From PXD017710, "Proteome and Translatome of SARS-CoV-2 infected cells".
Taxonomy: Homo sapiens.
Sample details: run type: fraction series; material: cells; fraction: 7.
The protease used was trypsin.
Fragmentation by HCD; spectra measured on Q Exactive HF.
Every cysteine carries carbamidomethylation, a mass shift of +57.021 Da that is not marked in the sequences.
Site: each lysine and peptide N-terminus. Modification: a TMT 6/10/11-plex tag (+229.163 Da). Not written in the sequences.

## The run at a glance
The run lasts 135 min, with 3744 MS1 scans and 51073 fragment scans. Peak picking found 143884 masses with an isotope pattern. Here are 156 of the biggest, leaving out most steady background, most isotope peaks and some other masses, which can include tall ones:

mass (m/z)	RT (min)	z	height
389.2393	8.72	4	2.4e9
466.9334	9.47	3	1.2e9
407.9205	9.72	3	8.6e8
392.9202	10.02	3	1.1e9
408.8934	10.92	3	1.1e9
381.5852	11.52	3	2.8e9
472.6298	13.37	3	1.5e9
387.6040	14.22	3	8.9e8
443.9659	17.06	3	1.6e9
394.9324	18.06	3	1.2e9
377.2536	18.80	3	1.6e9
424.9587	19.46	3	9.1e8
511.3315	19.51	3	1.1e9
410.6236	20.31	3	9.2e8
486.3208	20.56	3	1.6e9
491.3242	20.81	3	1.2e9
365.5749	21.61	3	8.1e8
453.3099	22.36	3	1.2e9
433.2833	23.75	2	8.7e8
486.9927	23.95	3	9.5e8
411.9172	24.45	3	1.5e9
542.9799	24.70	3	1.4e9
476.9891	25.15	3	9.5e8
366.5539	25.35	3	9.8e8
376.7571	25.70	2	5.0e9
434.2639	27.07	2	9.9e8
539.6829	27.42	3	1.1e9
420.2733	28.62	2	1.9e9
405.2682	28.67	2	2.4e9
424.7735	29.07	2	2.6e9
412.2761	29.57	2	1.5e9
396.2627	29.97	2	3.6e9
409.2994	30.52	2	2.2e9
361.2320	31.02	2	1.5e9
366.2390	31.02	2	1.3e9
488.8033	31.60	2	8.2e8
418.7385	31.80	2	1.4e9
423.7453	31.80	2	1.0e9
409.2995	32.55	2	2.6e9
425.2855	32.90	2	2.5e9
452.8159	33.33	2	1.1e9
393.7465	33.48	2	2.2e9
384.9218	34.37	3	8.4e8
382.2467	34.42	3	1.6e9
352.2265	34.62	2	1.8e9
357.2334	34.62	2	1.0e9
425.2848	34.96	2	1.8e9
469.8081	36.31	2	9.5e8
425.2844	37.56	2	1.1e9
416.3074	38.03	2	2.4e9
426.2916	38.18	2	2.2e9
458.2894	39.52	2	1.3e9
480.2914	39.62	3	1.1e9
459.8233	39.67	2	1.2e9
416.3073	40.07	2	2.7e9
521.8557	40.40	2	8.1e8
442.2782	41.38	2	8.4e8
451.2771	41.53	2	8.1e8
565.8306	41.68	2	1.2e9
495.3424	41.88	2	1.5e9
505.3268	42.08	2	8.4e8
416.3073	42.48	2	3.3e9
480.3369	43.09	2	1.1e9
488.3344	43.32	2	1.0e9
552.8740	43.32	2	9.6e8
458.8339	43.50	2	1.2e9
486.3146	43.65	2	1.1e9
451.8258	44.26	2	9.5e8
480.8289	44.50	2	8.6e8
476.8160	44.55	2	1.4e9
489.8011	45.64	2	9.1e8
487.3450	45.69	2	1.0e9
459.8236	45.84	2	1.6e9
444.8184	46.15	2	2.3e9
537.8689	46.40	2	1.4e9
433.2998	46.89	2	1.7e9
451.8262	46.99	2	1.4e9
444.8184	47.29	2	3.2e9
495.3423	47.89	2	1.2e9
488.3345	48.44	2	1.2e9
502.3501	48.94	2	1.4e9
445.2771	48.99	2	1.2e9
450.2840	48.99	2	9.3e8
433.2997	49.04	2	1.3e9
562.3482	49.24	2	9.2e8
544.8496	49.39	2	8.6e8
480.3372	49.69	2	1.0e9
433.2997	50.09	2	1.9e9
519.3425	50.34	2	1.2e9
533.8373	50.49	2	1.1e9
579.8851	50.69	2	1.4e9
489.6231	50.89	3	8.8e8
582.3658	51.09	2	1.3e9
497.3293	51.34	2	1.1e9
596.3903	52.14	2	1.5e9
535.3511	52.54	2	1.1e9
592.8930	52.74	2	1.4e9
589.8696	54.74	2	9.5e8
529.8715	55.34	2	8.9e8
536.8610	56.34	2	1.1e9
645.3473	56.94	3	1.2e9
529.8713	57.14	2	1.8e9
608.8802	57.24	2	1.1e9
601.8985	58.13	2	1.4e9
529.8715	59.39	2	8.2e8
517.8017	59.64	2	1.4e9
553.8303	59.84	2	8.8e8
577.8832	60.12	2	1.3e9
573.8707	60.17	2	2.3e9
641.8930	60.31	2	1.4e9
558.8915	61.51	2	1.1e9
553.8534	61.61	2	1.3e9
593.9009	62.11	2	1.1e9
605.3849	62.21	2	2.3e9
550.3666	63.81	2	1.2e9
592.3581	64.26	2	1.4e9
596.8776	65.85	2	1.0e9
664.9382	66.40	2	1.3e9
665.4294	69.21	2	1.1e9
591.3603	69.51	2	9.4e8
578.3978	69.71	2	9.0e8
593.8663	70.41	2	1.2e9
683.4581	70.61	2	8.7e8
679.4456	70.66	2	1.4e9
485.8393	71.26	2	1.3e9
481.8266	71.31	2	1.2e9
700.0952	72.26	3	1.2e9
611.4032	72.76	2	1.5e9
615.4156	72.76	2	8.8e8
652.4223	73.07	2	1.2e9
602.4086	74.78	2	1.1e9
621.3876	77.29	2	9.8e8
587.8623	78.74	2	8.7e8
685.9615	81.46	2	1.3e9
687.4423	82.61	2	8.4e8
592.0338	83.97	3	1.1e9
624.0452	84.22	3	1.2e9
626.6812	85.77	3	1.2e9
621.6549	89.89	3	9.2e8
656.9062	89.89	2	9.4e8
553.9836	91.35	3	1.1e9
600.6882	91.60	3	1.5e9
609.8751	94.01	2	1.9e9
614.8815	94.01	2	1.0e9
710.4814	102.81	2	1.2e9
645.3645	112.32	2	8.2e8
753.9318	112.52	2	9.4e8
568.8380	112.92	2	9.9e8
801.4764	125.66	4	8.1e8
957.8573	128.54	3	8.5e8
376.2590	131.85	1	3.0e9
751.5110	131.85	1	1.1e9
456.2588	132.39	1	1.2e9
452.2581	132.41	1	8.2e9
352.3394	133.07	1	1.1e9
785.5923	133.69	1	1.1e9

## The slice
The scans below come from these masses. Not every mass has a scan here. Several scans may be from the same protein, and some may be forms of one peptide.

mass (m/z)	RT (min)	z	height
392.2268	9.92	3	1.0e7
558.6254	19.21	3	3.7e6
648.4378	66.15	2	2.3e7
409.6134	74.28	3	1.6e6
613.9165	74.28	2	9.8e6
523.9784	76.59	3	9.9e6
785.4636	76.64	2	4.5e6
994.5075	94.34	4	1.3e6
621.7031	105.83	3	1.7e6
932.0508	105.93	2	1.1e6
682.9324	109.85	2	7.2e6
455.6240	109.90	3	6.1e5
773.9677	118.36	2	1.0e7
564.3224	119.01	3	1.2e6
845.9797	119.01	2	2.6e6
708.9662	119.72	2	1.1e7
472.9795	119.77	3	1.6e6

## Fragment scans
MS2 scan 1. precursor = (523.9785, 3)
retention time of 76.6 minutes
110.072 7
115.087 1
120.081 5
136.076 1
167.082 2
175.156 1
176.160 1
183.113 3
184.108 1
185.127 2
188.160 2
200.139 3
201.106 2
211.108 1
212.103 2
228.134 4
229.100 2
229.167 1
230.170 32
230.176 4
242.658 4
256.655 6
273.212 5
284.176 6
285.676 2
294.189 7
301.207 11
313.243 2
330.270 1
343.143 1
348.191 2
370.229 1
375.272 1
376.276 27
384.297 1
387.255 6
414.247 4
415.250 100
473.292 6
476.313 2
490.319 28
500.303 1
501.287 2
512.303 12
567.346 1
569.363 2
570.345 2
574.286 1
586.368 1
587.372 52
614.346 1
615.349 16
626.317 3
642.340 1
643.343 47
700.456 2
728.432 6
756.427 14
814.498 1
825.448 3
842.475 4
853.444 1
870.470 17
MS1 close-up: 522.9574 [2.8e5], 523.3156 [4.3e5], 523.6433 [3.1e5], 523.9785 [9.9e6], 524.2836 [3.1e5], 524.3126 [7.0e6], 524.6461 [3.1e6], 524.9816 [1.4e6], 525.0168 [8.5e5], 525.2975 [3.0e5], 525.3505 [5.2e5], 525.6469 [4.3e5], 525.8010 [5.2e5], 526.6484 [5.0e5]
Marked peaks:
376.276	y1
490.319	y2
587.372	y3
294.189	y3 2+
700.456	y4
814.498	y5
301.207	b1
415.250	b2
512.303	b3
643.343	b4
756.427	b5
870.470	b6
473.292	y2-NH3
569.363	y3-H2O
570.345	y3-NH3
285.676	y3-NH3 2+
626.317	b4-NH3
853.444	b6-NH3
273.212	a1
387.255	a2
615.349	a4
728.432	a5
842.475	a6
184.108	NP-CO internal
200.139	LN-CO internal
201.106	PM-CO internal
212.103	NP internal
228.134	LN internal
229.100	PM internal
343.143	NPM internal
230.170	intact tag
Ranked matches:
1. ANPMLNLPNK - near certain

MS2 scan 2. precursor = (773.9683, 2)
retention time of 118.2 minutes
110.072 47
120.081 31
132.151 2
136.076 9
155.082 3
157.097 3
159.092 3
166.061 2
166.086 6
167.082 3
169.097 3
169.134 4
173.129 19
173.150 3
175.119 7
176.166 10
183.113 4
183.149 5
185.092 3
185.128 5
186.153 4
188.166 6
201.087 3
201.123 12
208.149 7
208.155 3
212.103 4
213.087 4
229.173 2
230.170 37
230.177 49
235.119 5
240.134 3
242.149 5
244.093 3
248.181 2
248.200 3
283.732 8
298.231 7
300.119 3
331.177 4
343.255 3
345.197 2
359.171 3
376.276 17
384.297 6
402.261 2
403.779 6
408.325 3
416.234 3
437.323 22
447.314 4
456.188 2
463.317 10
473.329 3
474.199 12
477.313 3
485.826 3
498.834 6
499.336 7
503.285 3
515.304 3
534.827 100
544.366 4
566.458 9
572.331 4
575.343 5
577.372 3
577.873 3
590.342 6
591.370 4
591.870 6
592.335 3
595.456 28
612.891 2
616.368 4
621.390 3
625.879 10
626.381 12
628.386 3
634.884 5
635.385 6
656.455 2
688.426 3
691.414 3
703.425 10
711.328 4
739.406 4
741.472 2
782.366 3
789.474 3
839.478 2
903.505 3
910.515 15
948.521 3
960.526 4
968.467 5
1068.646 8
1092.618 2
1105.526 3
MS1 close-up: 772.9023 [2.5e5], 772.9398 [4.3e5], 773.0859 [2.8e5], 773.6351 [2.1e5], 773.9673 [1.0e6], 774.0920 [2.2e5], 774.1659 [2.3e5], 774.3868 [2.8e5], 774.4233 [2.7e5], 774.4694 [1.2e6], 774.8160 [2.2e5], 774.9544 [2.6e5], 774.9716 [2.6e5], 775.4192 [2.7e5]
Marked peaks: nothing assigned
Ranked matches: not identified

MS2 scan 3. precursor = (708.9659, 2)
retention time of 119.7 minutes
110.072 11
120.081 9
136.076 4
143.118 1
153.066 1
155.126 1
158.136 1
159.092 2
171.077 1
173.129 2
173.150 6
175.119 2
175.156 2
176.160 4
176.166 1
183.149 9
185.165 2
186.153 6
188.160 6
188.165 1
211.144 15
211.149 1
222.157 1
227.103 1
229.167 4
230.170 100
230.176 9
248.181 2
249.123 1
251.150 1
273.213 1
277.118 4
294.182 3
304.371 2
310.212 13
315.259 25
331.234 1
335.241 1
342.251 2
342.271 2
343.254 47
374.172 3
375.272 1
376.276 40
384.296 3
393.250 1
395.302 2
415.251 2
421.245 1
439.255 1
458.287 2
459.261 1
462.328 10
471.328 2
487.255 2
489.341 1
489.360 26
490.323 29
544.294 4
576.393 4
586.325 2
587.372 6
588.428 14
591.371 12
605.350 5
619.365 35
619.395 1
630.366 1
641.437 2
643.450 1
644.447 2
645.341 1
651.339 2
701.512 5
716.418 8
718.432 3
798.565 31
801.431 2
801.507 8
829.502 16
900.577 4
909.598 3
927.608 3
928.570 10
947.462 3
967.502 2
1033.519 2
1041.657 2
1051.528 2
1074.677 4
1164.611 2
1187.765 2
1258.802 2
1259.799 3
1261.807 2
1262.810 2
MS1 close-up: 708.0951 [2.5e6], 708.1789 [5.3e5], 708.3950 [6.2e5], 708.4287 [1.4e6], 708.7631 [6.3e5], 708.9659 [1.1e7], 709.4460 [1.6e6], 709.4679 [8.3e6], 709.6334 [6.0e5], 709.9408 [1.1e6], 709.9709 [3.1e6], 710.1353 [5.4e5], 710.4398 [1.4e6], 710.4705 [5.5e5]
Marked peaks:
376.276	y1
489.360	y2
588.428	y3
701.512	y4
798.565	y5
927.608	y6
1074.677	y7
343.254	b1
490.323	b2
619.365	b3
716.418	b4
829.502	b5
928.570	b6
1041.657	b7
909.598	y6-H2O
315.259	a1
462.328	a2
591.371	a3
801.507	a5
900.577	a6
183.149	PL-CO internal
211.144	PL internal
227.103	EP internal
249.123	FE-CO internal
277.118	FE internal
310.212	PLV internal
374.172	FEP internal
439.255	EPLV internal
487.255	FEPL internal
120.081	F immonium
230.170	intact tag
Ranked matches:
1. LFEPLVIK - near certain

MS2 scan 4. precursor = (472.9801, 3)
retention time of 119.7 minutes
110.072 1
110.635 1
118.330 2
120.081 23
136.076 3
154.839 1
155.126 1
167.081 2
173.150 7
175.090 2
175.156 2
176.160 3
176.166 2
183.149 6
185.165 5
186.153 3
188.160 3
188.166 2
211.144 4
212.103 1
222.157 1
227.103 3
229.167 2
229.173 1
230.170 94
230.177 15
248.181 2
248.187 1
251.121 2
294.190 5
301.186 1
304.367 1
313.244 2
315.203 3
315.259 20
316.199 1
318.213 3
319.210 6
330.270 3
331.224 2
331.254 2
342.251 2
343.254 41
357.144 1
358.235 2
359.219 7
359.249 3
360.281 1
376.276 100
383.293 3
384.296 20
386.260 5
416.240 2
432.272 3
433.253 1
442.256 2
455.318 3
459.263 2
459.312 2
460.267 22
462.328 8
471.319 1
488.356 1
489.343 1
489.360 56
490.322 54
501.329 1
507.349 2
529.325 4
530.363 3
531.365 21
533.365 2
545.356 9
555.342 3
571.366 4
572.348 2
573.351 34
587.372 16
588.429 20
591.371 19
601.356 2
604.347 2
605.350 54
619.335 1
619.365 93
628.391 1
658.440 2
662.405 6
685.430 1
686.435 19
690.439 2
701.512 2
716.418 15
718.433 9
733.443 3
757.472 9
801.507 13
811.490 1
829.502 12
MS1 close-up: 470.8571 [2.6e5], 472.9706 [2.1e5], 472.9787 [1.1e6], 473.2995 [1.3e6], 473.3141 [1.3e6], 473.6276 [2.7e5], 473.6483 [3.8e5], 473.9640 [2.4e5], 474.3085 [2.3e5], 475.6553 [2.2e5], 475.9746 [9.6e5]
The same neutral mass as scan 3, at another charge and at about the same time. The peaks in common include that scan's b2, b3, b4, b5, y1, y2, y3 and y4.
Marked peaks:
376.276	y1
489.360	y2
588.429	y3
701.512	y4
343.254	b1
490.322	b2
619.365	b3
716.418	b4
829.502	b5
359.249	y1-NH3
529.325	y7-NH3 2+
601.356	b3-H2O
811.490	b5-H2O
315.259	a1
462.328	a2
591.371	a3
801.507	a5
183.149	PL-CO internal
211.144	PL internal
227.103	EP internal
120.081	F immonium
230.170	intact tag
Ranked matches:
1. LFEPLVIK - near certain

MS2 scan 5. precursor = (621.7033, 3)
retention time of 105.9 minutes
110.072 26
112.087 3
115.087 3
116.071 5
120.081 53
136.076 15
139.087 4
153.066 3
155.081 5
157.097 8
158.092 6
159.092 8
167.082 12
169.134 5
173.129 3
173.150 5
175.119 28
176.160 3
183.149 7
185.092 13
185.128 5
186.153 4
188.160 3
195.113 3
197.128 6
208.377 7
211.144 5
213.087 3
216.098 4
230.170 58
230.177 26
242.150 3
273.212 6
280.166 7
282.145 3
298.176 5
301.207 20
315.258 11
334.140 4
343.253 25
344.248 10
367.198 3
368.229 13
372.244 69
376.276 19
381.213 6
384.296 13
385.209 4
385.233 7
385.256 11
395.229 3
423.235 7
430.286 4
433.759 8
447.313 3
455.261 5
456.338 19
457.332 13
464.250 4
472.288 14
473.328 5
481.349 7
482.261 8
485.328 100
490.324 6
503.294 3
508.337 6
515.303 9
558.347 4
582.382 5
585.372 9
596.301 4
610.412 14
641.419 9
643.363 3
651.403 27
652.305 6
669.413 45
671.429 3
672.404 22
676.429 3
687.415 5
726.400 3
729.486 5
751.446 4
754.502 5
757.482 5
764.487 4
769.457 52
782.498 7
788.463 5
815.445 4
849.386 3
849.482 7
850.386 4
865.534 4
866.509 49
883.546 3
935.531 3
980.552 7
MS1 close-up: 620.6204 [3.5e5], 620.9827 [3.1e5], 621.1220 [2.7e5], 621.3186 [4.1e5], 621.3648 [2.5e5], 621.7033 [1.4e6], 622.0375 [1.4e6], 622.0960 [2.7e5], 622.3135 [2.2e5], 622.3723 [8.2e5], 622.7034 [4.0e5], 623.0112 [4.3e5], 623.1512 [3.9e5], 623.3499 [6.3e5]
Marked peaks:
175.119	y1
385.256	y3
472.288	y4
585.372	y5
672.404	y6
769.457	y7
385.233	y7 2+
866.509	y8
433.759	y8 2+
980.552	y9
301.207	b1
372.244	b2
485.328	b3
582.382	b4
669.413	b5
782.498	b6
883.546	b7
158.092	y1-NH3
368.229	y3-NH3
455.261	y4-NH3
751.446	y7-H2O
849.482	y8-NH3
651.403	b5-H2O
764.487	b6-H2O
865.534	b7-H2O
273.212	a1
344.248	a2
457.332	a3
641.419	a5
754.502	a6
157.097	PS-CO internal
167.082	PS-H2O internal
183.149	LP-CO internal
185.092	PS internal
185.128	AL internal
195.113	PP internal
211.144	LP internal
216.098	TN internal
280.166	LPS-H2O internal
282.145	PPS internal
298.176	LPS internal
385.209	PSLS internal
395.229	PPSL internal
482.261	PPSLS internal
112.087	R-NH3 immonium
230.170	intact tag
Ranked matches:
1. AALPSLTNPPSLSPIR - near certain

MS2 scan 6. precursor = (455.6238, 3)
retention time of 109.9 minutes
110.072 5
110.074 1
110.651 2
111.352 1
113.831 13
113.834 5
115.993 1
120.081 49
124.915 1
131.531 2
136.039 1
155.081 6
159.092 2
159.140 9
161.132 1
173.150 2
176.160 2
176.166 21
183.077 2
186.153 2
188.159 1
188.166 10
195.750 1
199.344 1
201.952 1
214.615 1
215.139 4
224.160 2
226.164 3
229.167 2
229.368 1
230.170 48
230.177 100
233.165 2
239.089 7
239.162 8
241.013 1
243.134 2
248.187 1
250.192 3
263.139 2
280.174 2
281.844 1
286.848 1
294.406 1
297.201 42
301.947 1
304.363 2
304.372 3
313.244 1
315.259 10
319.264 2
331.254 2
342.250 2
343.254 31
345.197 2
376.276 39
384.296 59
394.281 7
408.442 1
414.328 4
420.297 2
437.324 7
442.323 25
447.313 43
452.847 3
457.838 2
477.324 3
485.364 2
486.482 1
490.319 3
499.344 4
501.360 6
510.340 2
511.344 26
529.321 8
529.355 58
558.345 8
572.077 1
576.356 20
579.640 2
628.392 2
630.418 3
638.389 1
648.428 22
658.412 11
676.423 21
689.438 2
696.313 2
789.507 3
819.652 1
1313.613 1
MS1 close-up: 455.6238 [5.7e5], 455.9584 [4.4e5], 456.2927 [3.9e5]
Marked peaks:
376.276	y1
447.313	y2
224.160	y2 2+
576.356	y3
689.438	y4
343.254	b1
442.323	b2
529.355	b3
676.423	b4
789.507	b5
558.345	y3-H2O
511.344	b3-H2O
658.412	b4-H2O
315.259	a1
414.328	a2
501.360	a3
648.428	a4
215.139	LE-CO internal
243.134	LE internal
120.081	F immonium
230.170	intact tag
Ranked matches:
1. LVSFLEAK - near certain

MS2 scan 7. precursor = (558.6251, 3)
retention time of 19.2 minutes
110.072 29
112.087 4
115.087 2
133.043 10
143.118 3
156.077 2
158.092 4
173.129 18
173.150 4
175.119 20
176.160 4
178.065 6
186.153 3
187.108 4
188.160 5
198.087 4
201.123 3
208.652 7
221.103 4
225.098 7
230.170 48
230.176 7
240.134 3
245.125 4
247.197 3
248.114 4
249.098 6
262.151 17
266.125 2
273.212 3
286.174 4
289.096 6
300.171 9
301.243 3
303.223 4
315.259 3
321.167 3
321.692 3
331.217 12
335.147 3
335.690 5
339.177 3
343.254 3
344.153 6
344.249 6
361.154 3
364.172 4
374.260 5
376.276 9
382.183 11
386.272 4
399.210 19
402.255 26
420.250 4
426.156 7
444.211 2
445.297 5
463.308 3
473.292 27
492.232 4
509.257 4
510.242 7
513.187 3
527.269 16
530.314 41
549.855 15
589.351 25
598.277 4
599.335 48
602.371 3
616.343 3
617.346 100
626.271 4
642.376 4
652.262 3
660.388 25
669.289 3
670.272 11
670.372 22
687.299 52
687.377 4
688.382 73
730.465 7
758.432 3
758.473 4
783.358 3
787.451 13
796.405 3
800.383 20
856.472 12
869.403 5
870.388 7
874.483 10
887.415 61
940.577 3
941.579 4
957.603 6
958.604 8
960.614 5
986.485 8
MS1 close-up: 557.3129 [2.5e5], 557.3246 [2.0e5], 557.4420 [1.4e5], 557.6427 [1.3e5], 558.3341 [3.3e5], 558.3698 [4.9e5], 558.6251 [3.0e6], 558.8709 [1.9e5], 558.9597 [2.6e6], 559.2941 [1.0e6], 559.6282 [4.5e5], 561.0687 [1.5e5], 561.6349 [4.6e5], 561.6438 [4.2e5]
Marked peaks:
175.119	y1
262.151	y2
399.210	y3
527.269	y4
687.299	y5
344.153	y5 2+
800.383	y6
887.415	y7
444.211	y7 2+
986.485	y8
331.217	b1
402.255	b2
473.292	b3
530.314	b4
617.346	b5
688.382	b6
787.451	b7
874.483	b8
158.092	y1-NH3
245.125	y2-NH3
382.183	y3-NH3
509.257	y4-H2O
510.242	y4-NH3
669.289	y5-H2O
670.272	y5-NH3
335.147	y5-H2O 2+
783.358	y6-NH3
869.403	y7-H2O
870.388	y7-NH3
599.335	b5-H2O
670.372	b6-H2O
856.472	b8-H2O
303.223	a1
374.260	a2
445.297	a3
589.351	a5
660.388	a6
173.129	SI-CO internal
187.108	VS internal
201.123	SI internal
225.098	HS internal
266.125	QH internal
289.096	CQ internal
361.154	SIC internal
426.156	CQH internal
513.187	CQHS internal
110.072	H immonium
112.087	R-NH3 immonium
133.043	C(cam) immonium
230.170	intact tag
Ranked matches:
1. TAAGSAVSICQHSR - near certain

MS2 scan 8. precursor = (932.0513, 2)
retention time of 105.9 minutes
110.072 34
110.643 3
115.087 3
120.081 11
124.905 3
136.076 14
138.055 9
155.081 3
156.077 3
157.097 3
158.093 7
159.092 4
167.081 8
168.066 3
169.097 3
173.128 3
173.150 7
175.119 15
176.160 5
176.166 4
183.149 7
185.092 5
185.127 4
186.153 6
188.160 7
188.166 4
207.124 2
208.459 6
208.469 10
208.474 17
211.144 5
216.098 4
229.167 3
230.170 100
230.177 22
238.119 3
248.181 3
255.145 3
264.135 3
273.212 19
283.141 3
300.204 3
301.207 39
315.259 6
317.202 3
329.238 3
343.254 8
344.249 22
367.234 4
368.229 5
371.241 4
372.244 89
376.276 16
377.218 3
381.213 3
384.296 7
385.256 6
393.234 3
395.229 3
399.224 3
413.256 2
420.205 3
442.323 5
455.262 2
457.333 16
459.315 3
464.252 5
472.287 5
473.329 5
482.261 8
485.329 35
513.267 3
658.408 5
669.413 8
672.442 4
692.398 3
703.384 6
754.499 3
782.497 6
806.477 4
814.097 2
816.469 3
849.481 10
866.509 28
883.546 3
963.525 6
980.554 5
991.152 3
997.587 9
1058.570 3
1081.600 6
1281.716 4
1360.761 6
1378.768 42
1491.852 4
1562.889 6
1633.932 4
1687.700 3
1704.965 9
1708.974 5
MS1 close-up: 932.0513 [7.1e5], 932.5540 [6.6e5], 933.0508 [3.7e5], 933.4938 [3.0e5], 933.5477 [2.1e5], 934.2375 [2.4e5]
Same neutral mass as scan 5, at another charge and at about the same time. Shared peaks include scan 5's b5, b6, b7, y1, y3, y4, y8 and y9.
Marked peaks:
175.119	y1
385.256	y3
472.287	y4
866.509	y8
980.554	y9
1081.600	y10
1281.716	y12
1378.768	y13
1491.852	y14
1562.889	y15
301.207	b1
372.244	b2
485.329	b3
669.413	b5
782.497	b6
883.546	b7
997.587	b8
158.093	y1-NH3
368.229	y3-NH3
455.262	y4-NH3
849.481	y8-NH3
963.525	y9-NH3
482.261	y9-NH3 2+
1360.761	y13-H2O
273.212	a1
344.249	a2
457.333	a3
754.499	a6
157.097	PS-CO internal
167.081	PS-H2O internal
183.149	LP-CO internal
185.092	PS internal
185.127	AL internal
211.144	LP internal
216.098	TN internal
395.229	PPSL internal
399.224	PSLT internal
513.267	PSLTN internal
230.170	intact tag
Ranked matches:
1. AALPSLTNPPSLSPIR - near certain

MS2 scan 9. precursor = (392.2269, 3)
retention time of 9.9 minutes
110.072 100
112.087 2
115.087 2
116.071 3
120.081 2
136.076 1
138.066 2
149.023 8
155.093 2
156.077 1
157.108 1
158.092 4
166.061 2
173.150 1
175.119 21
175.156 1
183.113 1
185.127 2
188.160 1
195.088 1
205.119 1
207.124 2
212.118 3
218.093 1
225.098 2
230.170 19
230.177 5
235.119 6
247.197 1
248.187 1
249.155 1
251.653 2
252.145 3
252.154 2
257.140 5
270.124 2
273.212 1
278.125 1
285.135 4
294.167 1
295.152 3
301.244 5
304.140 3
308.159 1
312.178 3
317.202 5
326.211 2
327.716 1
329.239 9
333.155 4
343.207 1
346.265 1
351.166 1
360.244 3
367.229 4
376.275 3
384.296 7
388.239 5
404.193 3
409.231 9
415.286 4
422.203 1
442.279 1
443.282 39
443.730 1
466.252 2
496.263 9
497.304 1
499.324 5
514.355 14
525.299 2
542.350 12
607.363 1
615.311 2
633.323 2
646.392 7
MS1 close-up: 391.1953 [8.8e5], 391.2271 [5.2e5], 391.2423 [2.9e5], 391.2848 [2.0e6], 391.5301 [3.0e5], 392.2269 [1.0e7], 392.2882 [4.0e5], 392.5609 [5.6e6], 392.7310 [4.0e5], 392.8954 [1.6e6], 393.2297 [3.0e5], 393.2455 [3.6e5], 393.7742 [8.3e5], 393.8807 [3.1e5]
Marked peaks:
175.119	y1
312.178	y2
409.231	y3
205.119	y3 2+
496.263	y4
633.323	y5
329.239	b1
443.282	b2
542.350	b3
157.108	y1-H2O
158.092	y1-NH3
294.167	y2-H2O
295.152	y2-NH3
615.311	y5-H2O
308.159	y5-H2O 2+
301.244	a1
415.286	a2
514.355	a3
207.124	PH-CO internal
225.098	HS internal
235.119	PH internal
110.072	H immonium
112.087	R-NH3 immonium
230.170	intact tag
Ranked matches:
1. VNVHSPHR - near certain

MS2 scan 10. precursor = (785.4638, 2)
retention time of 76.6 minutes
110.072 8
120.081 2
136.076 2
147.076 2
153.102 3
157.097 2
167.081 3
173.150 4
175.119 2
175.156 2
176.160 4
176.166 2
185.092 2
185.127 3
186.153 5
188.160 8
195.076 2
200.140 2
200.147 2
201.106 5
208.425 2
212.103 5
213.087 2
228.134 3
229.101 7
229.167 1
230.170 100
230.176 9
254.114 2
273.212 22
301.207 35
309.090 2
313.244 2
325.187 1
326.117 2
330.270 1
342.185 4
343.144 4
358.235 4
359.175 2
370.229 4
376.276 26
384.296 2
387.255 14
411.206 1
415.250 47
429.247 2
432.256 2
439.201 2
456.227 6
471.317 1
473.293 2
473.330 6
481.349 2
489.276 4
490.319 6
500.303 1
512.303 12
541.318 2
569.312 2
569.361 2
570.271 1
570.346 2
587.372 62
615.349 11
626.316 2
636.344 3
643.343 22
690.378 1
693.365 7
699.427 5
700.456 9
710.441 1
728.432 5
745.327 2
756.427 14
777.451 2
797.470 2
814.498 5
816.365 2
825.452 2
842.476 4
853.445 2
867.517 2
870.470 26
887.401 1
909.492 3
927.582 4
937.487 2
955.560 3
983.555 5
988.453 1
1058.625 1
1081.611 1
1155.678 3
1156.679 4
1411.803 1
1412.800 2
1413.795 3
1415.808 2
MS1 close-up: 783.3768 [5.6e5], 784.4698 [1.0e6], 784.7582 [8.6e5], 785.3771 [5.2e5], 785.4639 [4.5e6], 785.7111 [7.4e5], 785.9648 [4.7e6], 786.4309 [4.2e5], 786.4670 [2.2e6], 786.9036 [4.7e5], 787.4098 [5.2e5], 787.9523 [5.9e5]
The same neutral mass as scan 1, at another charge and at about the same time. Recurring here: scan 1's b4, b5, b6, y1, y2, y3, y4 and y5.
Marked peaks:
376.276	y1
490.319	y2
587.372	y3
700.456	y4
814.498	y5
927.582	y6
1058.625	y7
1155.678	y8
301.207	b1
415.250	b2
512.303	b3
643.343	b4
756.427	b5
870.470	b6
983.555	b7
473.293	y2-NH3
569.361	y3-H2O
570.346	y3-NH3
797.470	y5-NH3
626.316	b4-NH3
853.445	b6-NH3
273.212	a1
387.255	a2
615.349	a4
728.432	a5
842.476	a6
955.560	a7
200.140	LN-CO internal
201.106	PM-CO internal
212.103	NP internal
228.134	LN internal
229.101	PM internal
325.187	NLP internal
342.185	PML internal
343.144	NPM internal
359.175	MLN internal
456.227	NPML internal
569.312	PMLNL internal
230.170	intact tag
1156.679	y8 isotope
Ranked matches:
1. ANPMLNLPNK - near certain

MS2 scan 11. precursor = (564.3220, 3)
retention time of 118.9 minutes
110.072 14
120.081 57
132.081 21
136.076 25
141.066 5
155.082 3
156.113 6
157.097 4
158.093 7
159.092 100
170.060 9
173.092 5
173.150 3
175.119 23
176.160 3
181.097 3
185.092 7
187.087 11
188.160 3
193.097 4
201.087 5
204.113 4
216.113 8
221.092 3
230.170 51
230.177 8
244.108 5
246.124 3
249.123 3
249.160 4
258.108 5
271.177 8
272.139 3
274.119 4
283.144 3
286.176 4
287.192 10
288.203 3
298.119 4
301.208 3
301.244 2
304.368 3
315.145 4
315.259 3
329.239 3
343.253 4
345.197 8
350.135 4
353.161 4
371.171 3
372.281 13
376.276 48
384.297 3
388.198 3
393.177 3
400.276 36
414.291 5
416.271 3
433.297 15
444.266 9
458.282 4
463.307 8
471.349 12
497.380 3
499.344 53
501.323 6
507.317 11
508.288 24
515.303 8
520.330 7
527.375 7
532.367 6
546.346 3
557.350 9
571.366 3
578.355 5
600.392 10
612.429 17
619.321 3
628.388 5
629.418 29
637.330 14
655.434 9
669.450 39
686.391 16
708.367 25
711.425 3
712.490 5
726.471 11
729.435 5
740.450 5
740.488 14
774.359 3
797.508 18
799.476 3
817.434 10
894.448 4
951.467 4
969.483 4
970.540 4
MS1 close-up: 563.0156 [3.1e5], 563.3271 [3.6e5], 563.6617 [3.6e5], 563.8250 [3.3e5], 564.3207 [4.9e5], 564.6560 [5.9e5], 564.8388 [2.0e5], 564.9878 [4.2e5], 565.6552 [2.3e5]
Marked peaks:
175.119	y1
288.203	y2
508.288	y4
637.330	y5
708.367	y6
894.448	y7
951.467	y8
287.192	b1
400.276	b2
499.344	b3
612.429	b4
669.450	b5
740.488	b6
797.508	b7
158.093	y1-NH3
271.177	y2-NH3
619.321	y5-H2O
372.281	a2
471.349	a3
712.490	a6
173.092	AE-CO internal
193.097	GY-CO internal
201.087	AE internal
216.113	GW-CO internal
221.092	GY internal
244.108	GW internal
258.108	AEG internal
315.145	AGW internal
350.135	EGY internal
136.076	Y immonium
159.092	W immonium
230.170	intact tag
Ranked matches:
1. GLVLGAGWAEGYLR - near certain

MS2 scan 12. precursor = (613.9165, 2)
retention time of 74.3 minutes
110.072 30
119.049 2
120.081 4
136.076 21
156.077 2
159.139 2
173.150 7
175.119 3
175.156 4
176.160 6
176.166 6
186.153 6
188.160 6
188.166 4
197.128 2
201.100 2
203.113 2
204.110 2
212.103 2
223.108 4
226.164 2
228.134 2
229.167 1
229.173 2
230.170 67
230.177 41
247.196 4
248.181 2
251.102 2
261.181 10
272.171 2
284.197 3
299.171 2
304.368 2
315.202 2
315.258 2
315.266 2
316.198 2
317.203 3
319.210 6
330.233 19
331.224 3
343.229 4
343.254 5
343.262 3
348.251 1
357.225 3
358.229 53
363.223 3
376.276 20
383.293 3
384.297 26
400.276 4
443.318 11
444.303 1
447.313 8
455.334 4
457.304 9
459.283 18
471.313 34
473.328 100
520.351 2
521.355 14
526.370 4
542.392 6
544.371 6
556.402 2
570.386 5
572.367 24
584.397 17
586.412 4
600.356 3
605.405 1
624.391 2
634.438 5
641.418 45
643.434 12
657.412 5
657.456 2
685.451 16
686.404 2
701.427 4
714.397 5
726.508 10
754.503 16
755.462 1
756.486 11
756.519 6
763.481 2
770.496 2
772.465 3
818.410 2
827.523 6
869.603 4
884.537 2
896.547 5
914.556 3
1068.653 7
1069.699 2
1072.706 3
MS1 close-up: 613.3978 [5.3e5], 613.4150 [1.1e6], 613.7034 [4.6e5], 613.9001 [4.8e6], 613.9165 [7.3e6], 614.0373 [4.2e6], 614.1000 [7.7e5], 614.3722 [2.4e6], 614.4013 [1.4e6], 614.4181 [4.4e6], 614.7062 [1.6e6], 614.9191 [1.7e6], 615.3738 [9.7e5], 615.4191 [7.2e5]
Marked peaks:
376.276	y1
473.328	y2
586.412	y3
643.434	y4
756.519	y5
869.603	y6
358.229	b1
471.313	b2
584.397	b3
641.418	b4
754.503	b5
624.391	b4-NH3
330.233	a1
443.318	a2
556.402	a3
726.508	a5
605.405	parent-NH3 2+
284.197	IIG internal
230.170	intact tag
Ranked matches:
1. QIIGIPK - near certain

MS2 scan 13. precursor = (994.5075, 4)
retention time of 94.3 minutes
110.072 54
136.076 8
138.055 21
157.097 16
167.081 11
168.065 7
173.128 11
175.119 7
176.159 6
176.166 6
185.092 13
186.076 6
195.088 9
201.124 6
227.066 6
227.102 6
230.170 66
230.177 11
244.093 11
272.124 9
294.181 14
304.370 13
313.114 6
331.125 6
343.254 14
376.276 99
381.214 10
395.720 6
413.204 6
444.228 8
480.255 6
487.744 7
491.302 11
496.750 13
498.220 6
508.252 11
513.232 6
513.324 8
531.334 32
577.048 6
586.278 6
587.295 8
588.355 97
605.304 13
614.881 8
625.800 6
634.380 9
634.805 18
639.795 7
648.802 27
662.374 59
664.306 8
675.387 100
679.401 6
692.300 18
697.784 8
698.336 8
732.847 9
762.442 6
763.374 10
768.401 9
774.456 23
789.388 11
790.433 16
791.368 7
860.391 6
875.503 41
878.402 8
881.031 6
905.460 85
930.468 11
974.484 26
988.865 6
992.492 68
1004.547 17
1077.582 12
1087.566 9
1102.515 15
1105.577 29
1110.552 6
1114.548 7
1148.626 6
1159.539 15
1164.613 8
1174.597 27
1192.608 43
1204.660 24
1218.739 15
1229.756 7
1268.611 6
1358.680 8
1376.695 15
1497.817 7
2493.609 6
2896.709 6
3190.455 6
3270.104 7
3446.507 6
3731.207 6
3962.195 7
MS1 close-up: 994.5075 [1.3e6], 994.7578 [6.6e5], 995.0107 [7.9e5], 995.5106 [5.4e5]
Marked peaks:
376.276	y1
491.302	y2
588.355	y3
675.387	y4
774.456	y5
875.503	y6
1004.547	y7
1204.660	y9
1497.817	y12
343.254	b1
531.334	b3
662.374	b4
790.433	b5
905.460	b6
992.492	b7
1105.577	b8
1192.608	b9
1376.695	b11
513.324	b3-H2O
974.484	b7-H2O
1087.566	b8-H2O
1174.597	b9-H2O
1358.680	b11-H2O
634.380	a4
762.442	a5
1077.582	a8
1164.613	a9
157.097	SP-CO internal
167.081	SP-H2O internal
173.128	SL-CO internal
185.092	SP internal
195.088	GH internal
201.124	SL internal
244.093	QD internal
272.124	SPS internal
294.181	PPV internal
313.114	QDS-H2O internal
331.125	QDS internal
381.214	SPPV internal
498.220	PLDGD internal
508.252	PVSSH internal
605.304	PPVSSH internal
110.072	H immonium
230.170	intact tag
Ranked matches:
1. LSTMQDSLSPSPPVSSHPLDGDGHVSLETVSPDK - near certain

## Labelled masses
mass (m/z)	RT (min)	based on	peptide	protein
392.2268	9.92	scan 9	VNVHSPHR	HTT
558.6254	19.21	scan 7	TAAGSAVSICQHSR	HTT
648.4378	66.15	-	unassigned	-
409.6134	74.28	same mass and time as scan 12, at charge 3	QIIGIPK	HTT
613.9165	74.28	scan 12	QIIGIPK	HTT
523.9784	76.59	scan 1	ANPMLNLPNK	CDHR2
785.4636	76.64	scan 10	ANPMLNLPNK	CDHR2
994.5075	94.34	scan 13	LSTMQDSLSPSPPVSSHPLDGDGHVSLETVSPDK	HTT
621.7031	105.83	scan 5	AALPSLTNPPSLSPIR	HTT
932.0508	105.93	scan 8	AALPSLTNPPSLSPIR	HTT
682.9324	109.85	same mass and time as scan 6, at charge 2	LVSFLEAK	HTT
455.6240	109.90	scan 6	LVSFLEAK	HTT
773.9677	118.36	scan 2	unassigned	-
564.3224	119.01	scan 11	GLVLGAGWAEGYLR	CDHR2
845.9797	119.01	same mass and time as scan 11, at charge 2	GLVLGAGWAEGYLR	CDHR2
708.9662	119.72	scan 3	LFEPLVIK	HTT
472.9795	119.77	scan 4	LFEPLVIK	HTT

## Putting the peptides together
- Scans 1, 10 and 11: 2 peptides of Cadherin-related family member 2 (CDHR2, Q9BYE9). These scans cover residues 746-759 and 1219-1228 of its 1310 residues.
- Scans 3, 4, 5, 6, 7, 8, 9, 12 and 13: 7 peptides of Huntingtin (HTT, P42858). These scans cover residues 269-282, 879-886, 1167-1182, 1424-1431, 1513-1519, 2064-2097 and 2907-2914 of its 3142 residues.